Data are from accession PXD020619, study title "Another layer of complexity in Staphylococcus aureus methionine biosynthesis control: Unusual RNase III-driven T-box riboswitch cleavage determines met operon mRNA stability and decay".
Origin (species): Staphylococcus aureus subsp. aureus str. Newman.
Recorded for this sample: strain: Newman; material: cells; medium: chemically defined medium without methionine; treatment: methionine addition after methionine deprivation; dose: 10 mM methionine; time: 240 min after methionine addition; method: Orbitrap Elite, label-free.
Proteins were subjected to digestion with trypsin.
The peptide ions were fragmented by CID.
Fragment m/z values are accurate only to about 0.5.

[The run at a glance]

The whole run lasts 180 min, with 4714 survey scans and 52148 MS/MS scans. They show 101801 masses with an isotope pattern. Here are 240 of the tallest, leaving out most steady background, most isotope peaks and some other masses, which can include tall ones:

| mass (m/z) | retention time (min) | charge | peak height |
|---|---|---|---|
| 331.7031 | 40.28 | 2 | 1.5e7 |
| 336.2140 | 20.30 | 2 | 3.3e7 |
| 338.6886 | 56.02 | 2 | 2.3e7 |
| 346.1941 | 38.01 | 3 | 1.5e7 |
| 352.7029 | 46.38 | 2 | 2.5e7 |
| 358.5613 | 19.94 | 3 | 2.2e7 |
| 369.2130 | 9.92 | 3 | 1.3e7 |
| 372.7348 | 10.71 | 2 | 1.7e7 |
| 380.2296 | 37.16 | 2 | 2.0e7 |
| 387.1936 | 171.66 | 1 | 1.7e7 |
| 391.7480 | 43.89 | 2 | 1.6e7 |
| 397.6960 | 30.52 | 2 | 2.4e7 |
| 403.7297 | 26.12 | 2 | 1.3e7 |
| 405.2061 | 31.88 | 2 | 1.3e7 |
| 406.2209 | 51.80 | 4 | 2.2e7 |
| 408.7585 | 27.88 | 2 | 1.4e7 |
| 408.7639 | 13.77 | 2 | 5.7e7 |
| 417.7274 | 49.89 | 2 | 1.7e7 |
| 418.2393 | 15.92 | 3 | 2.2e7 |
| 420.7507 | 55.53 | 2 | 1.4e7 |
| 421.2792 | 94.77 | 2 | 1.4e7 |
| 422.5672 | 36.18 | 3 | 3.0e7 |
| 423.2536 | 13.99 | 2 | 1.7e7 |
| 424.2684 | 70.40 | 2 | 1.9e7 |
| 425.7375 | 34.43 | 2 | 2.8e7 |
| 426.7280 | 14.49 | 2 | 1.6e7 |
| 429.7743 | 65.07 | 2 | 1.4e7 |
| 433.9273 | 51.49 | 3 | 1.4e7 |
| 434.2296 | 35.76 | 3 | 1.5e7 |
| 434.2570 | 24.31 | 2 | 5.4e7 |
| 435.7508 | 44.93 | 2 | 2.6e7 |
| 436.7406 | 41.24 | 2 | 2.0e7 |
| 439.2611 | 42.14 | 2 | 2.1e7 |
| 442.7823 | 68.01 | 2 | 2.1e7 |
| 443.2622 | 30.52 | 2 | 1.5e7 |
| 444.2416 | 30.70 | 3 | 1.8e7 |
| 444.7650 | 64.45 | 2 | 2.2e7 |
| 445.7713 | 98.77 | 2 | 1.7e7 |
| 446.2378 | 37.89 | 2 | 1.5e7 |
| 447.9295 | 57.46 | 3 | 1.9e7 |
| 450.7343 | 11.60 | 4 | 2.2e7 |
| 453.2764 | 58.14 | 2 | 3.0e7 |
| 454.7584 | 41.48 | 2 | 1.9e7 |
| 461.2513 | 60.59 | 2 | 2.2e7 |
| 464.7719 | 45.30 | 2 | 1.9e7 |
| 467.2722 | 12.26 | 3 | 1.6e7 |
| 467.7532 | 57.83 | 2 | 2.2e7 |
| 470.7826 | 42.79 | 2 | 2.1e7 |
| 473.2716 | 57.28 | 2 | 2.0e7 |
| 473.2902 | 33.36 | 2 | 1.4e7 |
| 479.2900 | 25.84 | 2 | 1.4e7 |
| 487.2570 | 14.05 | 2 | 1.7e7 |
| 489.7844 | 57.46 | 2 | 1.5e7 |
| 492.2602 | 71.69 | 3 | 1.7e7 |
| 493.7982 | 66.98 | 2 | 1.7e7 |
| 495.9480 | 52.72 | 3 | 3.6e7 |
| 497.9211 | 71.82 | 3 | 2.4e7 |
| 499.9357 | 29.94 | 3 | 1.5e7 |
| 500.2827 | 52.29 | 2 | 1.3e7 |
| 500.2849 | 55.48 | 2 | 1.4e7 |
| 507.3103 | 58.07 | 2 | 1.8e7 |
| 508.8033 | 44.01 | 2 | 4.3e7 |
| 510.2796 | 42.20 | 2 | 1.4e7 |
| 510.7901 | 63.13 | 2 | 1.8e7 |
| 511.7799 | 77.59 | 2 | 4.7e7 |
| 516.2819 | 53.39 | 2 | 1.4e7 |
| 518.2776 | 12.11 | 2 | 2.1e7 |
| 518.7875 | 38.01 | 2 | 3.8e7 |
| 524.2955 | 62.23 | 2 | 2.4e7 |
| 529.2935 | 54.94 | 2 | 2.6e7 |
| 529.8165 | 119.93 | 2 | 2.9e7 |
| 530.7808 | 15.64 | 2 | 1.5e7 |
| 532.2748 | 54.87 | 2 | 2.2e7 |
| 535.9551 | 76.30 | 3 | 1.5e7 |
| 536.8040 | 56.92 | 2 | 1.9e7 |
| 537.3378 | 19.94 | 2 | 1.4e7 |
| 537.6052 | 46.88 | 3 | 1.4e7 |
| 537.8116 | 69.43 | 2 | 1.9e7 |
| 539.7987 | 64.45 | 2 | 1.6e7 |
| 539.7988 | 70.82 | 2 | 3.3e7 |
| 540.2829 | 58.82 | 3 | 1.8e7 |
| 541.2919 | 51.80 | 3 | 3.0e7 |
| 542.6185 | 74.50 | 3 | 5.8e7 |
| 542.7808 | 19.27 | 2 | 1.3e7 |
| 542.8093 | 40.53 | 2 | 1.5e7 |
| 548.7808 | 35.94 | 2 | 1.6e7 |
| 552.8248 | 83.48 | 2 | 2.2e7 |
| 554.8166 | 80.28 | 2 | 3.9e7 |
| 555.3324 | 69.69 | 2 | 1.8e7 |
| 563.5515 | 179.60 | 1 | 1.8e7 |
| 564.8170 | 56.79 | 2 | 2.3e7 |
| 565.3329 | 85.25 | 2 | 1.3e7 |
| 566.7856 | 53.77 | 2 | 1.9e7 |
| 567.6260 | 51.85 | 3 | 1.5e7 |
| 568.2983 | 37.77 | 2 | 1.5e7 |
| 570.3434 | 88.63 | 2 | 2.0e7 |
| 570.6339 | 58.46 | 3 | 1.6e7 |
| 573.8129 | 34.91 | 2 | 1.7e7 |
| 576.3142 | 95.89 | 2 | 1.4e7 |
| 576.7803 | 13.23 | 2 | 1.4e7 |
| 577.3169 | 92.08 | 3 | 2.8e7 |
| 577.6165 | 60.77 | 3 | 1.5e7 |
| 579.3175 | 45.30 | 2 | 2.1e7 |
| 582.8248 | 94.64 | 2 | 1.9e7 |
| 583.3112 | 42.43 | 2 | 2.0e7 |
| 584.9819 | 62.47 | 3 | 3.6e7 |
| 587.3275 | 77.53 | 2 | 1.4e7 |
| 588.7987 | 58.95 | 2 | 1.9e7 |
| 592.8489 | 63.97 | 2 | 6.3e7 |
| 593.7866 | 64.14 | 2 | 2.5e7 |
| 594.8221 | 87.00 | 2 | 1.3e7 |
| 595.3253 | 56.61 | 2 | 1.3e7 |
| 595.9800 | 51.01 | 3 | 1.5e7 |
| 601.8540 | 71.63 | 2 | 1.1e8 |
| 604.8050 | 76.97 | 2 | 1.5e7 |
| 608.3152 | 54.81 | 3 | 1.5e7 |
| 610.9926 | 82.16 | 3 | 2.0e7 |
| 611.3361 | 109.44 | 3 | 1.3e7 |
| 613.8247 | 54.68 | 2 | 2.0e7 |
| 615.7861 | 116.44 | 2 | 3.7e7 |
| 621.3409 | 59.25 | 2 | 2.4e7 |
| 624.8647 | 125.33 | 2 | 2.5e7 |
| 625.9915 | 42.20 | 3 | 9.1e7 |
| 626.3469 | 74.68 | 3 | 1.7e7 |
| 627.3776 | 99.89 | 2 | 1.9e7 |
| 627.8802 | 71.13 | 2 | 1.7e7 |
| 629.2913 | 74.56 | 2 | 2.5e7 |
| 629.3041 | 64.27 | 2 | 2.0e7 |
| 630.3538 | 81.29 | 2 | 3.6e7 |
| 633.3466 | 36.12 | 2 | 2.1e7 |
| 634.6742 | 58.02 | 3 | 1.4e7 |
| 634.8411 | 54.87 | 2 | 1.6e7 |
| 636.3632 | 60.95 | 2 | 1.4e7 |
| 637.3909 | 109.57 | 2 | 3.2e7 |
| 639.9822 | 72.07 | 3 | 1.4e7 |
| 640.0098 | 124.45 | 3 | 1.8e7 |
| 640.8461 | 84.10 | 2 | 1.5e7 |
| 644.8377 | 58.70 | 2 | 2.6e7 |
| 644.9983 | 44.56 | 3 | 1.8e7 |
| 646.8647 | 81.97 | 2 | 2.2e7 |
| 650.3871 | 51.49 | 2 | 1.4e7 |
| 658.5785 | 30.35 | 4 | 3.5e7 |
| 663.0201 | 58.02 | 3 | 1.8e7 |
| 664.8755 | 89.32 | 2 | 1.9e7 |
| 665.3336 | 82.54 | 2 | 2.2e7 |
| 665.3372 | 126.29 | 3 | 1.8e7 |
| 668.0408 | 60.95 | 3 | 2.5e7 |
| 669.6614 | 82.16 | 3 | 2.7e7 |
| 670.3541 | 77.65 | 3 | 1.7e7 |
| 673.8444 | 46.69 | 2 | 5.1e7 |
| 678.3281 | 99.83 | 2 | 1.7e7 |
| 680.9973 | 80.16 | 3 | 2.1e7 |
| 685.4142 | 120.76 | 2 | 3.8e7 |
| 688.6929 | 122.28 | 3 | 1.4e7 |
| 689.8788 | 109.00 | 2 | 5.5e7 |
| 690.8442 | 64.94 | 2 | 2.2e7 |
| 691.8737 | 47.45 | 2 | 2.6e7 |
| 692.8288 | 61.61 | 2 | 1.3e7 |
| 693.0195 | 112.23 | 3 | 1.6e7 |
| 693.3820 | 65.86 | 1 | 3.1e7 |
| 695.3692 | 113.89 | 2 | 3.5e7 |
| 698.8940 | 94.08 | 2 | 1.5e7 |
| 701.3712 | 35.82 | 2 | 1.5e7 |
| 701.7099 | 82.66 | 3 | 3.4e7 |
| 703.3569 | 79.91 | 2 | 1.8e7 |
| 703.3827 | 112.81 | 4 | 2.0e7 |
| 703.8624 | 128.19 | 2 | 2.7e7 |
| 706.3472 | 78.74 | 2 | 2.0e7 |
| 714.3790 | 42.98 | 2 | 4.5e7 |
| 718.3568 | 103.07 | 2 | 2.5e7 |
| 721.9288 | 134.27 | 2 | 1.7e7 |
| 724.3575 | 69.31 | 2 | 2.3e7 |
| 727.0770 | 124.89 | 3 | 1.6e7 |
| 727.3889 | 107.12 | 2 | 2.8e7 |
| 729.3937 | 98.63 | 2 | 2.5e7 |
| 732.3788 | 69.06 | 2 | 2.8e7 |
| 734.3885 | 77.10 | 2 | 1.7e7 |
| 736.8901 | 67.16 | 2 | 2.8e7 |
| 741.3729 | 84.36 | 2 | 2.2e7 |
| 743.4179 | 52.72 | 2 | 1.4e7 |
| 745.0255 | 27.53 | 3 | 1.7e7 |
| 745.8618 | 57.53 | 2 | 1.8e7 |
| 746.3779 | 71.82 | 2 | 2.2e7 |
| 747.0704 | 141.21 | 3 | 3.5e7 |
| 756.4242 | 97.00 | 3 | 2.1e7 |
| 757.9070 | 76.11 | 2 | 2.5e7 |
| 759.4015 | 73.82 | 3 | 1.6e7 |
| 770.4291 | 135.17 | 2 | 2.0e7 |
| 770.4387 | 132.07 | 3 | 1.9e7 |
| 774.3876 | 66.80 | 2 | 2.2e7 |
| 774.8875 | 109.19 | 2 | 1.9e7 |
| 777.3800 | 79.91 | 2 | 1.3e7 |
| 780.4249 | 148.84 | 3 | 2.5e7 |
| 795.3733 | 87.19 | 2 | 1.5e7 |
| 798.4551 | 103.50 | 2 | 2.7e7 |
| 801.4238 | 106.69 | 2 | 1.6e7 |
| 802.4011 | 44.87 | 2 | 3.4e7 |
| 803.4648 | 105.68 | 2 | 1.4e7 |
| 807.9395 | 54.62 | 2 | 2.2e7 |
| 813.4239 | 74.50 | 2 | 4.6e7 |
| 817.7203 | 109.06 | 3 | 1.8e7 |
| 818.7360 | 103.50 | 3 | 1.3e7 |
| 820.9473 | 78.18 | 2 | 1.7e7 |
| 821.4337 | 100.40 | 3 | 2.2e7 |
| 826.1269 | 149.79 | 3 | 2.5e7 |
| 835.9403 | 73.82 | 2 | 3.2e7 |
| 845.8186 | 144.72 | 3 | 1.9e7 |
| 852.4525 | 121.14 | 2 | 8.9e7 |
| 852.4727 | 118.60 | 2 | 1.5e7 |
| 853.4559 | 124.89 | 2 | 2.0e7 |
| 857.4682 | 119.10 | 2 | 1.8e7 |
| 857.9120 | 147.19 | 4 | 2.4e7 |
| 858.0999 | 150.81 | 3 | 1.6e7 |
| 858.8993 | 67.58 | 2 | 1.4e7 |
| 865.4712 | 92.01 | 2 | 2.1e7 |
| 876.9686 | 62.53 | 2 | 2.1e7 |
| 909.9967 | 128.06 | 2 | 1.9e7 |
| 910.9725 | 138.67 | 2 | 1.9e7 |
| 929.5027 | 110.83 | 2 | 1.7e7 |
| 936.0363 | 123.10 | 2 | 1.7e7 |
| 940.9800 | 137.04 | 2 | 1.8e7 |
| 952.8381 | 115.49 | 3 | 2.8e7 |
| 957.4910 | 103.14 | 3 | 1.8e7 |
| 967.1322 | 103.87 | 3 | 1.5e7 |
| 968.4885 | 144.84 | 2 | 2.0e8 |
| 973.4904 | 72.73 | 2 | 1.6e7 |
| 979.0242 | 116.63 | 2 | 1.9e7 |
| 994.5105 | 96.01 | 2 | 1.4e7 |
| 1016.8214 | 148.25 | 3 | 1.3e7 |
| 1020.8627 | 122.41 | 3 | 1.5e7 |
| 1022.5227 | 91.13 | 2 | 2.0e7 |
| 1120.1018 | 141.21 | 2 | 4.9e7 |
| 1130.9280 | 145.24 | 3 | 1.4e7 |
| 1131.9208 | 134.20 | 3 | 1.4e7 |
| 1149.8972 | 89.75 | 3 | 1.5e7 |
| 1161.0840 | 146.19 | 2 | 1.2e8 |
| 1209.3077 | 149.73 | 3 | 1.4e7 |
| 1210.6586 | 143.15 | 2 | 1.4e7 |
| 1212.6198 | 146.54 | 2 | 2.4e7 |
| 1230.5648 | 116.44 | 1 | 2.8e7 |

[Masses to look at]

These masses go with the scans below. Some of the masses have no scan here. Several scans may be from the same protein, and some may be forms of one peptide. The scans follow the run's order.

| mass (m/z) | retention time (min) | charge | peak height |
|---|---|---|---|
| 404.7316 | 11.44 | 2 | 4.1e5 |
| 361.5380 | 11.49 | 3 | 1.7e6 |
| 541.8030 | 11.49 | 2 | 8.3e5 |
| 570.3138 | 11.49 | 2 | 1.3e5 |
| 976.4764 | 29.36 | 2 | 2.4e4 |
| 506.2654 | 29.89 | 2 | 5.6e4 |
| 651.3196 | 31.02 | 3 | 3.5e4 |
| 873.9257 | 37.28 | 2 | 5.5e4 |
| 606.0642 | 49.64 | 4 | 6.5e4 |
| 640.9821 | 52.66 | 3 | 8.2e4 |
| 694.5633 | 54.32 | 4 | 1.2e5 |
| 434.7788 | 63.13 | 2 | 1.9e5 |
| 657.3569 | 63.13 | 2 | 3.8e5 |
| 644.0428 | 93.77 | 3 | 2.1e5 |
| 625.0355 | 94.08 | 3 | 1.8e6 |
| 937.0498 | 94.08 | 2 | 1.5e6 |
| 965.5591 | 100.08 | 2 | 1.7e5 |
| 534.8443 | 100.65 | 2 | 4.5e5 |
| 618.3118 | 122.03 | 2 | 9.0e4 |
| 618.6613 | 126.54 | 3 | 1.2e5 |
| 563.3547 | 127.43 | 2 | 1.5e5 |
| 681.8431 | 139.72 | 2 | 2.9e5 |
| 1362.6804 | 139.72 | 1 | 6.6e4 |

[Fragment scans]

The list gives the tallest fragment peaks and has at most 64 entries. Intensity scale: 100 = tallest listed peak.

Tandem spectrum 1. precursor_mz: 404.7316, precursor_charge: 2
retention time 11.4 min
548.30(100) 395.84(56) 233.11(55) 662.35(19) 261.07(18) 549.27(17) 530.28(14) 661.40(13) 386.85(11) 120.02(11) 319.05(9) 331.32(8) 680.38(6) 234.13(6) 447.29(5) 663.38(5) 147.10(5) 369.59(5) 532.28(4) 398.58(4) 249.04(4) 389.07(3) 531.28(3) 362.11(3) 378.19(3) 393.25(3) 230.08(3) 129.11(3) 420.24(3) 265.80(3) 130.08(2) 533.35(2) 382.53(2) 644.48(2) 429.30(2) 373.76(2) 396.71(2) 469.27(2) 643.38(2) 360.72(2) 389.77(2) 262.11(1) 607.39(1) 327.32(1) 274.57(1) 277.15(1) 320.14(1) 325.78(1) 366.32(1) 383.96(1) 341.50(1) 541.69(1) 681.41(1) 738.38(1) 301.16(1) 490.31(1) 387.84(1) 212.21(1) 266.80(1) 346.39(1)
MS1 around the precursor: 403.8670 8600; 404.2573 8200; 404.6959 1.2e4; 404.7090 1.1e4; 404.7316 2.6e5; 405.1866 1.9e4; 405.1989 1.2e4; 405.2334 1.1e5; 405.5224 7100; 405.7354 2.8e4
Ion assignments: {"129.11": "y1-H2O", "147.10": "y1", "233.11": "a2", "261.07": "b2", "319.05": "y3", "331.32": "y6^2", "362.11": "b3", "395.84": "precursor-H2O^2", "429.30": "y4-H2O", "447.29": "y4", "530.28": "b5-NH3 or y5-H2O", "548.30": "y5", "549.27": "y5+i", "661.40": "y6", "662.35": "b6", "663.38": "b6+i"}
Proposed peptide: FLTKGDK
Match probability: 99%
Protein: Translation initiation factor IF-3 (infC, A6QHL4)

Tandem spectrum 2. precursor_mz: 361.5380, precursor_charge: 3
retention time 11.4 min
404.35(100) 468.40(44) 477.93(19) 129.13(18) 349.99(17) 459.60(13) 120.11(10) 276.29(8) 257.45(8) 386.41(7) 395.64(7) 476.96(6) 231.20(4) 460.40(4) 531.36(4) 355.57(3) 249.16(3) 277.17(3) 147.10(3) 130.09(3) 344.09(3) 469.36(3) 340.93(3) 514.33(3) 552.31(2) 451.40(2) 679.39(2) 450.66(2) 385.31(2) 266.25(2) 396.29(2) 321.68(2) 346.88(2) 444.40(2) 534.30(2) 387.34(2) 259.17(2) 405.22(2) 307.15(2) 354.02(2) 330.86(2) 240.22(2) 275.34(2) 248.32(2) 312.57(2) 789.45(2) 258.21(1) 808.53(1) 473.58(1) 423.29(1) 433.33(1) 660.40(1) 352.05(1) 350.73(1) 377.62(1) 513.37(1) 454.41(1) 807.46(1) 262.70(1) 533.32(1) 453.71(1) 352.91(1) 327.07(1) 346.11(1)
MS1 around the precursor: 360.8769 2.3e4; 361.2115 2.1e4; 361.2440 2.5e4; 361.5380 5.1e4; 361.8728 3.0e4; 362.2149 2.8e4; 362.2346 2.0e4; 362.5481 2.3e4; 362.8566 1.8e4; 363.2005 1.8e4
Ion assignments: {"120.11": "F immonium", "129.13": "y1-H2O", "147.10": "y1", "266.25": "y4^2", "276.29": "b2", "340.93": "b5^2", "385.31": "y3-H2O", "404.35": "y6^2", "468.40": "y7^2", "514.33": "y4-NH3", "531.36": "y4", "552.31": "b4"}
Proposed peptide: FKFEQQKK
Match probability: 99%
Protein: Translation initiation factor IF-3 (infC, A6QHL4)

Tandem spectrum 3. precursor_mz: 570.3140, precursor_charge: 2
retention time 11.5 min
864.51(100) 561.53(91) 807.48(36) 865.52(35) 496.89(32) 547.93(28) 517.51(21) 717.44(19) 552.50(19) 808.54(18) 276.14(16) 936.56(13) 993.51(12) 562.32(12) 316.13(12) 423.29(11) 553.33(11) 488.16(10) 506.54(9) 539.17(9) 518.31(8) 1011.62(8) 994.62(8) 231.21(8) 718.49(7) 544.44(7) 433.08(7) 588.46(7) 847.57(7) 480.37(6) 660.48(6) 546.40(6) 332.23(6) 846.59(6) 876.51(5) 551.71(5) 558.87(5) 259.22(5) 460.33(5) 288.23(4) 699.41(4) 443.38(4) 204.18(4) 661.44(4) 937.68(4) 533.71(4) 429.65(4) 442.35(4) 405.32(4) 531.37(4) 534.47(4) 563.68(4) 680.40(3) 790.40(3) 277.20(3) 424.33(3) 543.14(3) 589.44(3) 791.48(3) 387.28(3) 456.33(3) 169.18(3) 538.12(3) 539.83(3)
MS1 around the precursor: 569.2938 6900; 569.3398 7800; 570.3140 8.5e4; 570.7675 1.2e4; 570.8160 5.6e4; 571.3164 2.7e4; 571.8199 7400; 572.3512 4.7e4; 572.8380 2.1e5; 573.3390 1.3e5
Ion assignments: {"259.22": "b2-NH3", "276.14": "b2", "332.23": "y2", "405.32": "b3-H2O", "423.29": "b3", "424.33": "b3+i", "442.35": "y3-H2O", "443.38": "y3-NH3", "460.33": "y3", "496.89": "y7^2", "552.50": "b4", "561.53": "precursor-H2O^2", "588.46": "y4", "589.44": "y4+i", "680.40": "b5", "699.41": "y5-H2O", "717.44": "y5", "718.49": "y5+i", "790.40": "b6-H2O", "846.59": "y6-H2O", "847.57": "y6-NH3", "864.51": "y6", "865.52": "y6+i", "993.51": "b7", "994.62": "b7+i"}
Proposed peptide: FKFEQQK[Carbamidomethyl]K
Match probability: 45%
Alternative assignments: FKFEQQKK[Carbamidomethyl], 25%
Protein: Translation initiation factor IF-3 (infC, A6QHL4), if the peptide is right

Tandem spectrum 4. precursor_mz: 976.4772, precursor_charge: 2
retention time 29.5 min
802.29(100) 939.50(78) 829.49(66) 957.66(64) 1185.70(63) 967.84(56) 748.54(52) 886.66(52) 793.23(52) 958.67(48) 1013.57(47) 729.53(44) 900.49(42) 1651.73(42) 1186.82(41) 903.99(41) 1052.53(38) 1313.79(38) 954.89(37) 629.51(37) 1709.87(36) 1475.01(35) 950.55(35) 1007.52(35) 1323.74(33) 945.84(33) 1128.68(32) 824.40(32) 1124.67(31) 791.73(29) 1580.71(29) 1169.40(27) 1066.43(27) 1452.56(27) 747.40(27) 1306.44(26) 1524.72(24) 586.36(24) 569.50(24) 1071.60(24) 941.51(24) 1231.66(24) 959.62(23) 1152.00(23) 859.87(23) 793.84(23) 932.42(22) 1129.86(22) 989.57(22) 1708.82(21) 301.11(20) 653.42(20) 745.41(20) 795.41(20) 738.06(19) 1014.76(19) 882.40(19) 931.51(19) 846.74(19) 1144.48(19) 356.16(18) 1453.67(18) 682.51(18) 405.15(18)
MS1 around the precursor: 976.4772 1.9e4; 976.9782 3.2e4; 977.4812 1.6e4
Ion assignments: nothing assigned
Proposed peptide: unidentified

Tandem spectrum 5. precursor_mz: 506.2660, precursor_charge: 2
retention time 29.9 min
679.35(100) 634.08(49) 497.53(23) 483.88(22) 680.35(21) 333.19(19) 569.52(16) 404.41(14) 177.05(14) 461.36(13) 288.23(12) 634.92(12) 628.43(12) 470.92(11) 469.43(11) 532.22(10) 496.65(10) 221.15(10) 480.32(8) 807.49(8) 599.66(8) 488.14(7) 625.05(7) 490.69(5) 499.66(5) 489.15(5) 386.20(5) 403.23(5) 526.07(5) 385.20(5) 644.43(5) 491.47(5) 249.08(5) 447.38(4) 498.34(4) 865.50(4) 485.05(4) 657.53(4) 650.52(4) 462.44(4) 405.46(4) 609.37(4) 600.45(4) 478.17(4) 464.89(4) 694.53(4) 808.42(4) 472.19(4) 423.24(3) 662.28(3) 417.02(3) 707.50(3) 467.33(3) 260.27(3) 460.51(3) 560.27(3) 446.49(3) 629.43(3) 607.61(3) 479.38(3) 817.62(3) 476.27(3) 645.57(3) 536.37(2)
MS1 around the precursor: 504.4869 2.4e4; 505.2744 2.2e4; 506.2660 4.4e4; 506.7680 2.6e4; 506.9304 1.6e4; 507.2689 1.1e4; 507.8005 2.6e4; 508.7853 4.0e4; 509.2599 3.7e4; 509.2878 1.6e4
Ion assignments: {"177.05": "a1", "333.19": "b2", "385.20": "y3-H2O", "386.20": "y3-NH3", "403.23": "y3", "404.41": "y6^2", "480.32": "b3", "497.53": "precursor-H2O^2", "532.22": "y4", "609.37": "b4", "662.28": "y5-NH3", "679.35": "y5", "680.35": "y5+i", "807.49": "y6", "808.42": "y6+i", "865.50": "b6"}
Proposed peptide: [Carbamidomethyl]-FKFEQQK
Match probability: 80%
Protein: Translation initiation factor IF-3 (infC, A6QHL4), if the peptide is right

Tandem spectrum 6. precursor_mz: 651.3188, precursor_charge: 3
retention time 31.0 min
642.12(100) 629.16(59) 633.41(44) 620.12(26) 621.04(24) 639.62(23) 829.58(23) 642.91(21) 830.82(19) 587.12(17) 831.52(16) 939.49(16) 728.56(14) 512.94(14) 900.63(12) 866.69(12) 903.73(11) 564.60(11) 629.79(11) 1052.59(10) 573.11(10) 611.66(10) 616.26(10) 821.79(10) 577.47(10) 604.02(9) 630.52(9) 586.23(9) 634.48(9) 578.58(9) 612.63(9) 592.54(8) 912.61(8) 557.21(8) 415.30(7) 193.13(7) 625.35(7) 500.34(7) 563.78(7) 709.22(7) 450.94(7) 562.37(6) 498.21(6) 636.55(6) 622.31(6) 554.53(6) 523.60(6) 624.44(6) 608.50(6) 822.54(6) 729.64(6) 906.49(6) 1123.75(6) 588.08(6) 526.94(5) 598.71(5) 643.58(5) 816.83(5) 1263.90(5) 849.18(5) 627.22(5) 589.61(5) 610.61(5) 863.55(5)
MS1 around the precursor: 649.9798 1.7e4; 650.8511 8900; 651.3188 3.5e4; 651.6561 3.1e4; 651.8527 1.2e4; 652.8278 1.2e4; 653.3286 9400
Ion assignments: {"193.13": "a1", "415.30": "y7^2", "450.94": "y8^2", "500.34": "y4", "526.94": "b8^2", "562.37": "b9^2", "604.02": "b10-H2O^2", "620.12": "y11-H2O^2", "629.16": "y11^2", "709.22": "y12^2", "728.56": "y6", "729.64": "y6+i", "829.58": "y7", "866.69": "y15^2", "900.63": "y8", "903.73": "b15^2", "939.49": "b7", "1052.59": "b8"}
Proposed peptide: [Carbamidomethyl]-YADEC[Carbamidomethyl]KDIATVEQKPK
Match probability: 85%
Protein: Translation initiation factor IF-3 (infC, A6QHL4)

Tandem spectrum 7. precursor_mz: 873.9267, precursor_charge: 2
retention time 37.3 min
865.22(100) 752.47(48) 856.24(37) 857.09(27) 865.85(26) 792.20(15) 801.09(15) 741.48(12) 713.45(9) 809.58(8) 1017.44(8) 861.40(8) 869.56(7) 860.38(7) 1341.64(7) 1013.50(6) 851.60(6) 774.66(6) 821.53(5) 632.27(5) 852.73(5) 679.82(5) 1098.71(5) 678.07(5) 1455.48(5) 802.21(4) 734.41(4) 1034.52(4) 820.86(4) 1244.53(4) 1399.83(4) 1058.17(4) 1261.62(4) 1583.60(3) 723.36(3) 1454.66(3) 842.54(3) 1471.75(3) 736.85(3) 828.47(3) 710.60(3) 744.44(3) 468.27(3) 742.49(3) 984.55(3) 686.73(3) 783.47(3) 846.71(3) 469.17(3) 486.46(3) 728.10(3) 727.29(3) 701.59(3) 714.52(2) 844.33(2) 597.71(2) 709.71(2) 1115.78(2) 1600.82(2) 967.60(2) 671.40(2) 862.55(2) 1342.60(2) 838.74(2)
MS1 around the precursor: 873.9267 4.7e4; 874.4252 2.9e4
Ion assignments: {"468.27": "b4-H2O", "632.27": "b5-NH3", "713.45": "y6", "714.52": "y6+i", "752.47": "y12^2", "801.09": "b13^2 or y13-H2O^2", "851.60": "y7-H2O", "860.38": "b7-H2O", "861.40": "b7-NH3", "862.55": "b7-NH3+i", "865.22": "precursor-H2O^2", "865.85": "precursor-NH3^2", "869.56": "y7", "967.60": "y8-NH3", "984.55": "y8", "1017.44": "b8-NH3", "1034.52": "b8", "1098.71": "y9", "1261.62": "y10", "1341.64": "b11-NH3", "1342.60": "b11-NH3+i", "1454.66": "b12-NH3", "1471.75": "b12"}
Proposed peptide: QDNQYNDRPLNIEK
Match probability: 99%
Protein: Mannose-6-phosphate isomerase (manA1, A0A0H3K9U0)

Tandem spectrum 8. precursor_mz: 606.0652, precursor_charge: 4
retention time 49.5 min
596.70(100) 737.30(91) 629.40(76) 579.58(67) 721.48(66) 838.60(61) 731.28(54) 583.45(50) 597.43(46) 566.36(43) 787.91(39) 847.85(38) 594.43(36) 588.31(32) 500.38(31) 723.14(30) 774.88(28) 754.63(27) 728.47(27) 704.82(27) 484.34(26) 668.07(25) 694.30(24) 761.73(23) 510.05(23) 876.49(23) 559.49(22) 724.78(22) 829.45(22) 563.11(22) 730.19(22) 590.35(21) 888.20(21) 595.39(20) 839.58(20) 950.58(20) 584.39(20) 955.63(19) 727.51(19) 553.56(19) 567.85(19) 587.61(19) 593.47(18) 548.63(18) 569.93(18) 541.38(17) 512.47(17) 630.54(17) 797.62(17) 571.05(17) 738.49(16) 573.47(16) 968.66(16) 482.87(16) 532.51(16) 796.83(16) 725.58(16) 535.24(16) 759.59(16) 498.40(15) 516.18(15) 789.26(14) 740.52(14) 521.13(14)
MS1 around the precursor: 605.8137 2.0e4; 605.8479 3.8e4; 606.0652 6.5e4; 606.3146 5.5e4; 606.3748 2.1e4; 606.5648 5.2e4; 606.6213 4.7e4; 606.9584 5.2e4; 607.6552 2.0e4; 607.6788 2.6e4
Ion assignments: {"500.38": "y4", "583.45": "b9^2", "629.40": "y5", "630.54": "y5+i", "704.82": "b11^2", "728.47": "y6", "829.45": "y7", "847.85": "b14^2", "876.49": "b7"}
Proposed peptide: [Carbamidomethyl]-VLEKYADEC[Carbamidomethyl]KDIATVEQKPK
Match probability: 35%
Alternative assignments: VLEK[Carbamidomethyl]YADEC[Carbamidomethyl]KDIATVEQKPK, 15%; VLE[Carbamidomethyl]KYADEC[Carbamidomethyl]KDIATVEQKPK, 5%
Protein: Translation initiation factor IF-3 (infC, A6QHL4), if the peptide is right

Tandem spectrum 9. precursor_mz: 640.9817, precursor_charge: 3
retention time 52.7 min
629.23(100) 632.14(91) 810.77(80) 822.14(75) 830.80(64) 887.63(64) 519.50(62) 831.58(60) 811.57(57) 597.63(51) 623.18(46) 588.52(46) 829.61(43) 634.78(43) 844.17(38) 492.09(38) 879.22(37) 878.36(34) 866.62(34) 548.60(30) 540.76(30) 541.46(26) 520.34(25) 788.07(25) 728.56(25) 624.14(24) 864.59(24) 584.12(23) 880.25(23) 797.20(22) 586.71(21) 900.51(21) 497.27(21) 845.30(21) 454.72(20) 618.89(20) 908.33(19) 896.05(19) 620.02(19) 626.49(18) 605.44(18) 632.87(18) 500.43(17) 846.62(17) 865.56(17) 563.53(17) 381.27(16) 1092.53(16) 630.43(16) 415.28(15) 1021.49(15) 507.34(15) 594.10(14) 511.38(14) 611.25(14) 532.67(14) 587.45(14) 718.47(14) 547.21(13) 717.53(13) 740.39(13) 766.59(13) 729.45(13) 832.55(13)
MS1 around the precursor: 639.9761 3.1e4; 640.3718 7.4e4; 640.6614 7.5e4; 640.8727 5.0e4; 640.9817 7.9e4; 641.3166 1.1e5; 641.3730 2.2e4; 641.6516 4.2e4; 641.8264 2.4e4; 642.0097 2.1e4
Against scan 6, this peptide measures about 31.01 Da lighter. Recurring here: scan 6's y4, y6, y7, y8 and y15^2. Shifted by that mass, divided by the ion's charge: that scan's b7 to 908.33, b8 to 1021.49, b8^2 to 511.38, b9^2 to 547.21.
Ion assignments: {"500.43": "y4", "507.34": "y9^2", "511.38": "b8^2", "547.21": "b9^2", "597.63": "b10^2", "629.23": "y11^2 or y5", "728.56": "y6", "729.45": "y6+i", "766.59": "b13-H2O^2", "829.61": "y7", "866.62": "y15^2", "900.51": "y8", "908.33": "b7", "1021.49": "b8", "1092.53": "b9"}
Proposed peptide: [Delta:H(2)C(2)]-YADEC[Carbamidomethyl]KDIATVEQKPK
Match probability: 75%
Protein: Translation initiation factor IF-3 (infC, A6QHL4), if the peptide is right

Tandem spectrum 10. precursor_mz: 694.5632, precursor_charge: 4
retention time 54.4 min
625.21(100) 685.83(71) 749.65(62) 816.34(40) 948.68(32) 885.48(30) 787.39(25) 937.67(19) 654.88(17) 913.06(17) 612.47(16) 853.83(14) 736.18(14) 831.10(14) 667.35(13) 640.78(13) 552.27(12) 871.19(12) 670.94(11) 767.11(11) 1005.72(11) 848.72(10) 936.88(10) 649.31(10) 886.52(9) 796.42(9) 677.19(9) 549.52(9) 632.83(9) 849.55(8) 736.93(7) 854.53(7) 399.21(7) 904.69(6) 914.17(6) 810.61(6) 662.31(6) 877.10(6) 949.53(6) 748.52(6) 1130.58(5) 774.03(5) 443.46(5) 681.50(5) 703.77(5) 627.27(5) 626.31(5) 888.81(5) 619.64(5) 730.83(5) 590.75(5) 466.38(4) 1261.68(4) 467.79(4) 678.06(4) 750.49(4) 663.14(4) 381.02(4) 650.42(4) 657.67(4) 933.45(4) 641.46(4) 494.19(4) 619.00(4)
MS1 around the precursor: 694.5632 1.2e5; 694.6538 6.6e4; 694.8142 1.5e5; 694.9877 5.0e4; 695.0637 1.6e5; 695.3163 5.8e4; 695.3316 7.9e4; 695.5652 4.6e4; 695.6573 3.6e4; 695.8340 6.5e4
Ion assignments: {"552.27": "y5", "625.21": "y16^3", "649.31": "b6-H2O or y6-H2O", "667.35": "y6 or b6", "670.94": "y17^3", "749.65": "y19^3", "767.11": "b14-H2O^2", "774.03": "y13^2", "787.39": "y20^3", "796.42": "y7", "816.34": "y21^3", "831.10": "y14^2", "853.83": "y22^3", "885.48": "b8-H2O", "886.52": "b8-H2O+i", "913.06": "b16-H2O^2", "933.45": "y8", "936.88": "y16^2", "1005.72": "y17^2"}
Proposed peptide: ESLSIHVHPDNSYAYEHEN[Deamidated]GQYGK
Match probability: 85%
Protein: Mannose-6-phosphate isomerase (manA1, A0A0H3K9U0)

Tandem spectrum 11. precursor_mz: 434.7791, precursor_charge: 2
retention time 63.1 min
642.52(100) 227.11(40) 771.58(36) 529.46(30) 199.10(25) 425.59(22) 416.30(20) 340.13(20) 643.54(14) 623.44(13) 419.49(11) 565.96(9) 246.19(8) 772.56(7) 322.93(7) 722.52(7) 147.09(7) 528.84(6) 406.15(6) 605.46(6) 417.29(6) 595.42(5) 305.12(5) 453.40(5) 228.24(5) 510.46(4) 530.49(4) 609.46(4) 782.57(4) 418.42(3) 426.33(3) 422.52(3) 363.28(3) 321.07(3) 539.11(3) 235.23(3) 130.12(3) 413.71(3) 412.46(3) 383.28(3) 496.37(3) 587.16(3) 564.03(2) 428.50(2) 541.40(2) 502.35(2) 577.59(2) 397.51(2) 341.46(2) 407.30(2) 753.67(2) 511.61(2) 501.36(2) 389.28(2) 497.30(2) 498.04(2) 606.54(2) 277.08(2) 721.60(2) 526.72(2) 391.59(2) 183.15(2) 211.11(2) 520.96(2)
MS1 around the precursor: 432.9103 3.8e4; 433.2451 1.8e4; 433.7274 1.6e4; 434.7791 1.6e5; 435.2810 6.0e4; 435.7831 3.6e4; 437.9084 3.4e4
Ion assignments: {"130.12": "y1-NH3", "147.09": "y1", "199.10": "a2", "227.11": "b2", "246.19": "y2", "340.13": "b3", "416.30": "y4", "417.29": "y4+i", "425.59": "precursor-H2O^2", "453.40": "b4", "510.46": "b5", "529.46": "y5", "530.49": "y5+i", "595.42": "a6", "605.46": "b6-H2O", "606.54": "b6-H2O+i", "623.44": "b6", "642.52": "y6", "643.54": "y6+i", "722.52": "b7", "771.58": "y7", "772.56": "y7+i"}
Proposed peptide: PEIIGIVK
Match probability: 99%
Protein: Phi Mu50B-like protein (NWMN_1020, A0A0H3KDP5)

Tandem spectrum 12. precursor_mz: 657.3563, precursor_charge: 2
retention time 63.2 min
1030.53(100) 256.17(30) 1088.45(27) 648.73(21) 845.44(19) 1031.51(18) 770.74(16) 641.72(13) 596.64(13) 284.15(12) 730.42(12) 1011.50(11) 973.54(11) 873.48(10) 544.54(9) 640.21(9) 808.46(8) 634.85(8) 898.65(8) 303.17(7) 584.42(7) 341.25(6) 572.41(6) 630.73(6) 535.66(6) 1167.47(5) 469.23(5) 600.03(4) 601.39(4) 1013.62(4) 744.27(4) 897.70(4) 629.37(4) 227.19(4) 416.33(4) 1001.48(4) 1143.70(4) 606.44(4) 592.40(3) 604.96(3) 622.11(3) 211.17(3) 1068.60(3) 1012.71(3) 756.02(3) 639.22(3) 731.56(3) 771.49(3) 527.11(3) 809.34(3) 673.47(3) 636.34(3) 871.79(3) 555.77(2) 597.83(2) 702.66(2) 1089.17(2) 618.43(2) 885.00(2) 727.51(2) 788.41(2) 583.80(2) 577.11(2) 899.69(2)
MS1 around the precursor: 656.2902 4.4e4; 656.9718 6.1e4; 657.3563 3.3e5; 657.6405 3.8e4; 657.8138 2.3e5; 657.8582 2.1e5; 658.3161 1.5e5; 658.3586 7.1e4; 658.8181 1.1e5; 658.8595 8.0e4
Ion assignments: {"256.17": "a2", "284.15": "b2", "303.17": "y3", "341.25": "b3", "416.33": "y4", "469.23": "b4", "544.54": "y5", "584.42": "b5", "648.73": "precursor-H2O^2", "673.47": "y6", "730.42": "y7", "731.56": "y7+i", "845.44": "y8", "898.65": "b8", "899.69": "b8+i", "973.54": "y9", "1011.50": "b9", "1013.62": "y10-NH3", "1030.53": "y10", "1031.51": "y10+i", "1068.60": "b10", "1143.70": "y11"}
Proposed peptide: [Carbamidomethyl]-LIGQDGEQIGVK
Match probability: 85%
Protein: Translation initiation factor IF-3 (infC, A6QHL4)

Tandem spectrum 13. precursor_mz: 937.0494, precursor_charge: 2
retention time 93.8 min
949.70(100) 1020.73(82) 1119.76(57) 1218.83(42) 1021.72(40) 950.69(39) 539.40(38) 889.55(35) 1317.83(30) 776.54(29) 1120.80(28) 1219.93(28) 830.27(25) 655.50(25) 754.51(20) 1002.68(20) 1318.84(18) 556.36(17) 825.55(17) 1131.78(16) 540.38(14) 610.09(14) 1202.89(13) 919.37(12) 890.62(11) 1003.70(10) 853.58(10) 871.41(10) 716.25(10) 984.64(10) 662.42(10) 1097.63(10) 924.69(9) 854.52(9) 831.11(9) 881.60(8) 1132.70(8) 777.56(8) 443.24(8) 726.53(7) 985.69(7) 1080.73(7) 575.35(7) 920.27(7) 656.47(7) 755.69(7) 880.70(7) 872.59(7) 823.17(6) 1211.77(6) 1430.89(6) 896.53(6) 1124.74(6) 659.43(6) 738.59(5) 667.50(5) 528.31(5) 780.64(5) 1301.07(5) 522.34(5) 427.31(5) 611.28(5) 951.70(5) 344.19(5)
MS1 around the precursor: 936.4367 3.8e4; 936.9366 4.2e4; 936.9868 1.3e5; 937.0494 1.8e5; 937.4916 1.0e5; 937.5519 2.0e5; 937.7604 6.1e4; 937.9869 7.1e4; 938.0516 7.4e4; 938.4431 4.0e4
Ion assignments: {"443.24": "b4", "522.34": "y5-NH3", "528.31": "a5", "539.40": "y5", "540.38": "y5+i", "556.36": "b5", "610.09": "y12^2", "655.50": "b6", "656.47": "b6+i", "667.50": "y6", "716.25": "y14^2", "726.53": "a7", "738.59": "y7", "754.51": "b7", "755.69": "b7+i", "825.55": "a8", "830.27": "y16^2", "853.58": "b8", "896.53": "a9", "924.69": "b9", "949.70": "y9", "950.69": "y9+i", "1002.68": "y10-H2O", "1020.73": "y10", "1119.76": "y11", "1120.80": "y11+i", "1218.83": "y12", "1219.93": "y12+i", "1317.83": "y13 or b13-NH3", "1430.89": "y14"}
Proposed peptide: VDLDLVVVAPNAKPPVAR
Match probability: 99%
Protein: Translation initiation factor IF-3 (infC, A6QHL4)

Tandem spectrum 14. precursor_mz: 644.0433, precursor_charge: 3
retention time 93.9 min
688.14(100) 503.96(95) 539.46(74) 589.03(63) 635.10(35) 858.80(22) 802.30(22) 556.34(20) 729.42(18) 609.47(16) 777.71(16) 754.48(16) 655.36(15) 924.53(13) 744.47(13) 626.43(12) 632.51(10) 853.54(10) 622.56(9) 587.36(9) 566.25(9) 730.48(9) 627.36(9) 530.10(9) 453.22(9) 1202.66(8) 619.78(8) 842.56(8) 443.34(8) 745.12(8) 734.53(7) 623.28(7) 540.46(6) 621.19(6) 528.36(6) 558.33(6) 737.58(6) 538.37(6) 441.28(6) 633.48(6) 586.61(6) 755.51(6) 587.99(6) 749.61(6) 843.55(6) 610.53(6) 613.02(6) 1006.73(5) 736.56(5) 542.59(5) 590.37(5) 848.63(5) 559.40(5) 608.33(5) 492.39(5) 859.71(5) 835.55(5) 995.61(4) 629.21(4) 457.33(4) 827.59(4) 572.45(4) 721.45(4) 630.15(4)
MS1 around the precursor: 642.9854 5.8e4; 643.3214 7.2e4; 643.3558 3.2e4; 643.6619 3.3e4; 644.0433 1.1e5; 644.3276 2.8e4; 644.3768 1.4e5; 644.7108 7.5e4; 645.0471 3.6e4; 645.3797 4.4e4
Against scan 13, this peptide measures about 57.02 Da heavier. Shared peaks include that scan's b4, b5, b6, b7, b8 and b9. Moved by the same mass, divided by the ion's charge: scan 13's y9 to 1006.73, y14^2 to 744.47, y16^2 to 858.80.
Ion assignments: {"443.34": "b4", "503.96": "y9^2", "538.37": "b5-H2O", "539.46": "y5 or y10^2", "556.34": "b5", "589.03": "y11^2", "655.36": "b6", "688.14": "y13^2", "744.47": "y14^2", "754.48": "b7", "755.51": "b7+i", "802.30": "y15^2", "835.55": "b8-H2O", "853.54": "b8", "858.80": "y16^2", "924.53": "b9", "1006.73": "y9"}
Proposed peptide: VDLDLVVVAPNAK[Carbamidomethyl]PPVAR
Match probability: 65%
Protein: Translation initiation factor IF-3 (infC, A6QHL4), if the peptide is right

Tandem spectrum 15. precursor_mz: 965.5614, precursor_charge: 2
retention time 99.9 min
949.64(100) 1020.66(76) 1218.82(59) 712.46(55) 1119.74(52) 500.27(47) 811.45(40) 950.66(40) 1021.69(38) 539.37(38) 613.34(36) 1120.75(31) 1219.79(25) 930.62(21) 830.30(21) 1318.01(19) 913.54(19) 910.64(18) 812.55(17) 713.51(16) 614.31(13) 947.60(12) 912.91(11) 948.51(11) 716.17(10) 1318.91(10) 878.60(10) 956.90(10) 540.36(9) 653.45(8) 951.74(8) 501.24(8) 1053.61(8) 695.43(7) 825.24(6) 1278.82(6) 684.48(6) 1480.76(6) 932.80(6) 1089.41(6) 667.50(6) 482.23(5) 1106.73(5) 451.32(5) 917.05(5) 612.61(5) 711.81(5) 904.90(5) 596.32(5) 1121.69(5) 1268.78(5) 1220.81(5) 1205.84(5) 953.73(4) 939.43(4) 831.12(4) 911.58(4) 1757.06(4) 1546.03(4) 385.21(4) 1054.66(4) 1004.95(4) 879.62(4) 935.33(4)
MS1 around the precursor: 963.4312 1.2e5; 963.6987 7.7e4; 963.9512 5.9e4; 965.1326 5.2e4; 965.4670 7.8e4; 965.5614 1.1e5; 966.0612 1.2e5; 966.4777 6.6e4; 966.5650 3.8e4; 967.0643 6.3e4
Relative to scan 13, this peptide measures about 57.02 Da heavier. Recurring here: scan 13's y5, y6, y9, y10, y11, y12, y14^2 and y16^2. Moved by the same mass: scan 13's b4 to 500.27, b5 to 613.34, b6 to 712.46, b7 to 811.45, b8 to 910.64.
Ion assignments: {"385.21": "b3", "482.23": "b4-H2O", "500.27": "b4", "501.24": "b4+i", "539.37": "y5", "540.36": "y5+i", "596.32": "b5-NH3", "613.34": "b5", "614.31": "b5+i", "667.50": "y6", "684.48": "a6", "695.43": "b6-NH3", "712.46": "b6", "713.51": "b6+i", "716.17": "y14^2", "811.45": "b7", "812.55": "b7+i", "830.30": "y16^2", "878.60": "b17^2 or y17-H2O^2", "910.64": "b8", "911.58": "b8+i", "949.64": "y9", "950.66": "y9+i", "956.90": "precursor-H2O^2", "1020.66": "y10", "1021.69": "y10+i", "1119.74": "y11", "1120.75": "y11+i", "1218.82": "y12", "1219.79": "y12+i", "1318.01": "y13", "1318.91": "y13+i", "1546.03": "y15", "1757.06": "y17-NH3"}
Proposed peptide: [Carbamidomethyl]-VDLDLVVVAPNAKPPVAR
Match probability: 70%
Protein: Translation initiation factor IF-3 (infC, A6QHL4), if the peptide is right

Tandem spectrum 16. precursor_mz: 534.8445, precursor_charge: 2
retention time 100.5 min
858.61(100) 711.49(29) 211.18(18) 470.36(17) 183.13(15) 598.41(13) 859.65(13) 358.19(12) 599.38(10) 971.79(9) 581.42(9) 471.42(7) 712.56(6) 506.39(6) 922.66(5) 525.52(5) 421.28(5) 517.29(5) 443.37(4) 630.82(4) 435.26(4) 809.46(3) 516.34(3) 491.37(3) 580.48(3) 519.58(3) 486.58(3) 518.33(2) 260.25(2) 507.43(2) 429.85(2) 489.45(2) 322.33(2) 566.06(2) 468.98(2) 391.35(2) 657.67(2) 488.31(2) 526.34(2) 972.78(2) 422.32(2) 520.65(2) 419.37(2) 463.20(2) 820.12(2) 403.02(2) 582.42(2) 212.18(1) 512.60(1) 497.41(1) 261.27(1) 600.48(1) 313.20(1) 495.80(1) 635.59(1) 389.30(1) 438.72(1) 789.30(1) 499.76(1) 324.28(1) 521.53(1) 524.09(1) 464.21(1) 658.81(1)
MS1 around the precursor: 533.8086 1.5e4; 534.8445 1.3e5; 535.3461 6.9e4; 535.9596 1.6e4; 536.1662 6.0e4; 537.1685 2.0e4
Ion assignments: {"183.13": "a2", "211.18": "b2", "260.25": "y2", "358.19": "b3", "429.85": "y7^2", "443.37": "a4", "470.36": "y4", "486.58": "y8^2", "580.48": "y5-H2O", "581.42": "y5-NH3 or b5-H2O", "598.41": "y5", "599.38": "b5", "600.48": "b5+i", "711.49": "y6", "712.56": "y6+i", "809.46": "b7", "858.61": "y7", "859.65": "y7+i", "922.66": "b8", "971.79": "y8", "972.78": "y8+i"}
Proposed peptide: PLFLQPILK
Match probability: 99%
Protein: Mannose-6-phosphate isomerase (manA1, A0A0H3K9U0)

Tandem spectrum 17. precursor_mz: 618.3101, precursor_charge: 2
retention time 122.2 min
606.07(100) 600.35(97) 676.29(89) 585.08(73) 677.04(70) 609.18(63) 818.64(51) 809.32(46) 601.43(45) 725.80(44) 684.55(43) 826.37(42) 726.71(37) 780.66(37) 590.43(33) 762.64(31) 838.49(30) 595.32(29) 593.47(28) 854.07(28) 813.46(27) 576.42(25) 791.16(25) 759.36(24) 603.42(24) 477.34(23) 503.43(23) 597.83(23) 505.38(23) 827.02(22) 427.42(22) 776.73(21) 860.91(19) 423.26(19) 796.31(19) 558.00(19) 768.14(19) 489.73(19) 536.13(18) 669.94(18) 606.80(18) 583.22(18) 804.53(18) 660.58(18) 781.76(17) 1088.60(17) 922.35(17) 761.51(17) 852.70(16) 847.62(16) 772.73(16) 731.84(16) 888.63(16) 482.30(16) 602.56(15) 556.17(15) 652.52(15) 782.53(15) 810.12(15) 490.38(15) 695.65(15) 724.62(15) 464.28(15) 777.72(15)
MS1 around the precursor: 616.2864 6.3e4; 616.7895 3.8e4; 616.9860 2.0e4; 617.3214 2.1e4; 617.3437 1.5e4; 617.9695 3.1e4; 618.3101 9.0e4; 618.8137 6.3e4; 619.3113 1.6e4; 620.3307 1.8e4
Ion assignments: {"427.42": "b4", "477.34": "y4", "595.32": "b6-NH3", "609.18": "precursor-H2O^2", "759.36": "b7", "809.32": "y7", "810.12": "y7+i", "888.63": "b8", "922.35": "y8", "1088.60": "b10"}
Proposed peptide: AEIINAFESLE
Match probability: 35%
Protein: Phi Mu50B-like protein (NWMN_1020, A0A0H3KDP5), if the peptide is right

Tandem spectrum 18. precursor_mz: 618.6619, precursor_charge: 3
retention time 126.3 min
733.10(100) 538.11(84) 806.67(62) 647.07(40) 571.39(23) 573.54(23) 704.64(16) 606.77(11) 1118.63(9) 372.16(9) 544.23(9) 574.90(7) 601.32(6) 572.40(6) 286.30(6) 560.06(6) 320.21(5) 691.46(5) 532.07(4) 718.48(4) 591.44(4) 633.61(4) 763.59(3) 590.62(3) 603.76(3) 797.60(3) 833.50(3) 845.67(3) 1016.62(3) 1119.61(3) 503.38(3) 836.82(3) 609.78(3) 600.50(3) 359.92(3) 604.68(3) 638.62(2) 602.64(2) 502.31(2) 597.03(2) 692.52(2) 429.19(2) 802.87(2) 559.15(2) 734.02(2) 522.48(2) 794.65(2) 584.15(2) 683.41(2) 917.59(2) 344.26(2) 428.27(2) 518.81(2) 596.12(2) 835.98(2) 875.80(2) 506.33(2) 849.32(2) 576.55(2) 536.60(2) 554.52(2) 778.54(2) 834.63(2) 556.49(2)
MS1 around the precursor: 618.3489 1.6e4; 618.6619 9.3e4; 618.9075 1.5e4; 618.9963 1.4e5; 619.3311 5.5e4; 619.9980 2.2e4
Ion assignments: {"372.16": "b3-H2O", "429.19": "b4-H2O", "538.11": "y14^3", "544.23": "b5-H2O", "571.39": "y5", "572.40": "y5+i", "573.54": "y10^2", "647.07": "y11^2", "704.64": "y12^2", "718.48": "y6", "733.10": "y13^2", "806.67": "y14^2", "833.50": "y7", "834.63": "y7+i", "1118.63": "b10-H2O", "1119.61": "b10-H2O+i"}
Proposed peptide: ELFGDFPSKDFPLLTK
Match probability: 99%
Protein: Mannose-6-phosphate isomerase (manA1, A0A0H3K9U0)

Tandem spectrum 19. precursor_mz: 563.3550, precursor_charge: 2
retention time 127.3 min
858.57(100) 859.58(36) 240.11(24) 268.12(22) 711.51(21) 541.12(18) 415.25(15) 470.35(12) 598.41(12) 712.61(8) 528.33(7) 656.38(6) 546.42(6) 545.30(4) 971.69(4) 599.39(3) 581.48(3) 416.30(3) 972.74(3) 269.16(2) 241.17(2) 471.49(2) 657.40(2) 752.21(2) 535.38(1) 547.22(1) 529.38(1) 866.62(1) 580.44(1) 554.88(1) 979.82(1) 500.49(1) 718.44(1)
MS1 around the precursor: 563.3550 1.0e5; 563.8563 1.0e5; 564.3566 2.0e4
Compared with scan 16, this peptide measures about 57.02 Da heavier. Shared peaks include that scan's y4, y5, y6, y7 and y8. Moved by the same mass: that scan's b2 to 268.12, b3 to 415.25, b5 to 656.38, b7 to 866.62.
Ion assignments: {"240.11": "a2", "268.12": "b2", "415.25": "b3", "416.30": "b3+i", "470.35": "y4", "471.49": "y4+i", "528.33": "b4", "529.38": "b4+i", "581.48": "y5-NH3", "598.41": "y5", "599.39": "y5+i", "656.38": "b5", "657.40": "b5+i", "711.51": "y6", "712.61": "y6+i", "858.57": "y7", "859.58": "y7+i", "866.62": "b7", "971.69": "y8", "972.74": "y8+i"}
Proposed peptide: [Carbamidomethyl]-PLFLQPILK
Match probability: 85%
Protein: Mannose-6-phosphate isomerase (manA1, A0A0H3K9U0)

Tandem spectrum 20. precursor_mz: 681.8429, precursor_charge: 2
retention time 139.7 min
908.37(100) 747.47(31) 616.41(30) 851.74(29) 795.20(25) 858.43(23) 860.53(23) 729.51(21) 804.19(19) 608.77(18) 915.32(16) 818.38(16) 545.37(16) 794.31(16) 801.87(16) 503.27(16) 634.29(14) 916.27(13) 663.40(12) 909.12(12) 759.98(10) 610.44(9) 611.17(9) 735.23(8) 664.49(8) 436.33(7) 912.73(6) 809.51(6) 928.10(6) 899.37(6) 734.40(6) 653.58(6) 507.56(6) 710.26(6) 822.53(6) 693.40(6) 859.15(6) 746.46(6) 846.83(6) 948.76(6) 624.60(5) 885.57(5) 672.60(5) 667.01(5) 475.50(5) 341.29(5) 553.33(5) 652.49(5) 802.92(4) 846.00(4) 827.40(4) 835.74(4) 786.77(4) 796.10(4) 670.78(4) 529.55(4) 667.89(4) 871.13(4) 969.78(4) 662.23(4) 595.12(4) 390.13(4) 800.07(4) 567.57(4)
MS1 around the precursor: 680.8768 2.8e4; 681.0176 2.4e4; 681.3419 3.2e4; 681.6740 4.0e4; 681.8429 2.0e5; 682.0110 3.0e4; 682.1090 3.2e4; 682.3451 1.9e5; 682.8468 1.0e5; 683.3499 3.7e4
Ion assignments: {"390.13": "b3", "503.27": "b4", "545.37": "y5", "616.41": "y6", "634.29": "b5", "729.51": "y7", "747.47": "b6", "818.38": "b7", "860.53": "y8"}
Proposed peptide: [Gln->pyro-Glu]-QMFIMLAPTAEK
Match probability: 98%
Protein: Translation initiation factor IF-3 (infC, A6QHL4)

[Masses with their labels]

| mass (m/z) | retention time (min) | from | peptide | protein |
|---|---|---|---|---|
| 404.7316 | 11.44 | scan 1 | FLTKGDK | infC |
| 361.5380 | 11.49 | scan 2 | FKFEQQKK | infC |
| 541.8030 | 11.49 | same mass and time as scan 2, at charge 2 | FKFEQQKK | infC |
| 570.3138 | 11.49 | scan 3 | FKFEQQK[Carbamidomethyl]K (only a guess) | infC, if the peptide is right |
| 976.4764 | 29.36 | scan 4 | unassigned | - |
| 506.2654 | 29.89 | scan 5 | [Carbamidomethyl]-FKFEQQK (uncertain) | infC, if the peptide is right |
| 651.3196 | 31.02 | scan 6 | [Carbamidomethyl]-YADEC[Carbamidomethyl]KDIATVEQKPK | infC |
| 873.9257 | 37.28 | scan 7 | QDNQYNDRPLNIEK | manA1 |
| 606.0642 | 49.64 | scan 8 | [Carbamidomethyl]-VLEKYADEC[Carbamidomethyl]KDIATVEQKPK (only a guess) | infC, if the peptide is right |
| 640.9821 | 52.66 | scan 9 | [Delta:H(2)C(2)]-YADEC[Carbamidomethyl]KDIATVEQKPK (uncertain) | infC, if the peptide is right |
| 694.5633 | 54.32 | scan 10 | ESLSIHVHPDNSYAYEHEN[Deamidated]GQYGK | manA1 |
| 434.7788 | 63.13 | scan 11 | PEIIGIVK | Phi Mu50B-like protein (A0A0H3KDP5) |
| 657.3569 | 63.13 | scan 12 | [Carbamidomethyl]-LIGQDGEQIGVK | infC |
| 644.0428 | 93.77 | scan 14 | VDLDLVVVAPNAK[Carbamidomethyl]PPVAR (uncertain) | infC, if the peptide is right |
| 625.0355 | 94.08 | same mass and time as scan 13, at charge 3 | VDLDLVVVAPNAKPPVAR | infC |
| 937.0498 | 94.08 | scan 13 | VDLDLVVVAPNAKPPVAR | infC |
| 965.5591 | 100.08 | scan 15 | [Carbamidomethyl]-VDLDLVVVAPNAKPPVAR (uncertain) | infC, if the peptide is right |
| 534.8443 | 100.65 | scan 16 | PLFLQPILK | manA1 |
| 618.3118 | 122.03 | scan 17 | AEIINAFESLE (only a guess) | Phi Mu50B-like protein (A0A0H3KDP5), if the peptide is right |
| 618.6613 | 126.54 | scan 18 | ELFGDFPSKDFPLLTK | manA1 |
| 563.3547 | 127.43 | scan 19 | [Carbamidomethyl]-PLFLQPILK | manA1 |
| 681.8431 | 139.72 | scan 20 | [Gln->pyro-Glu]-QMFIMLAPTAEK | infC |
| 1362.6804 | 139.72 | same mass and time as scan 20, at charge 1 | [Gln->pyro-Glu]-QMFIMLAPTAEK | infC |

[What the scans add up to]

- Scans 1, 2, 6, 12, 13 and 20: 6 peptides of Translation initiation factor IF-3 (infC, A6QHL4). These scans cover residues 22-33, 45-62, 69-76, 113-119, 144-159 and 164-175 of its 175 residues. Scans 3, 5, 8, 9, 14 and 15 may belong here too.
- Scans 7, 10, 16, 18 and 19: 4 peptides of Mannose-6-phosphate isomerase (manA1, A0A0H3K9U0). These scans cover residues 2-10, 66-81, 87-110 and 196-209 of its 312 residues.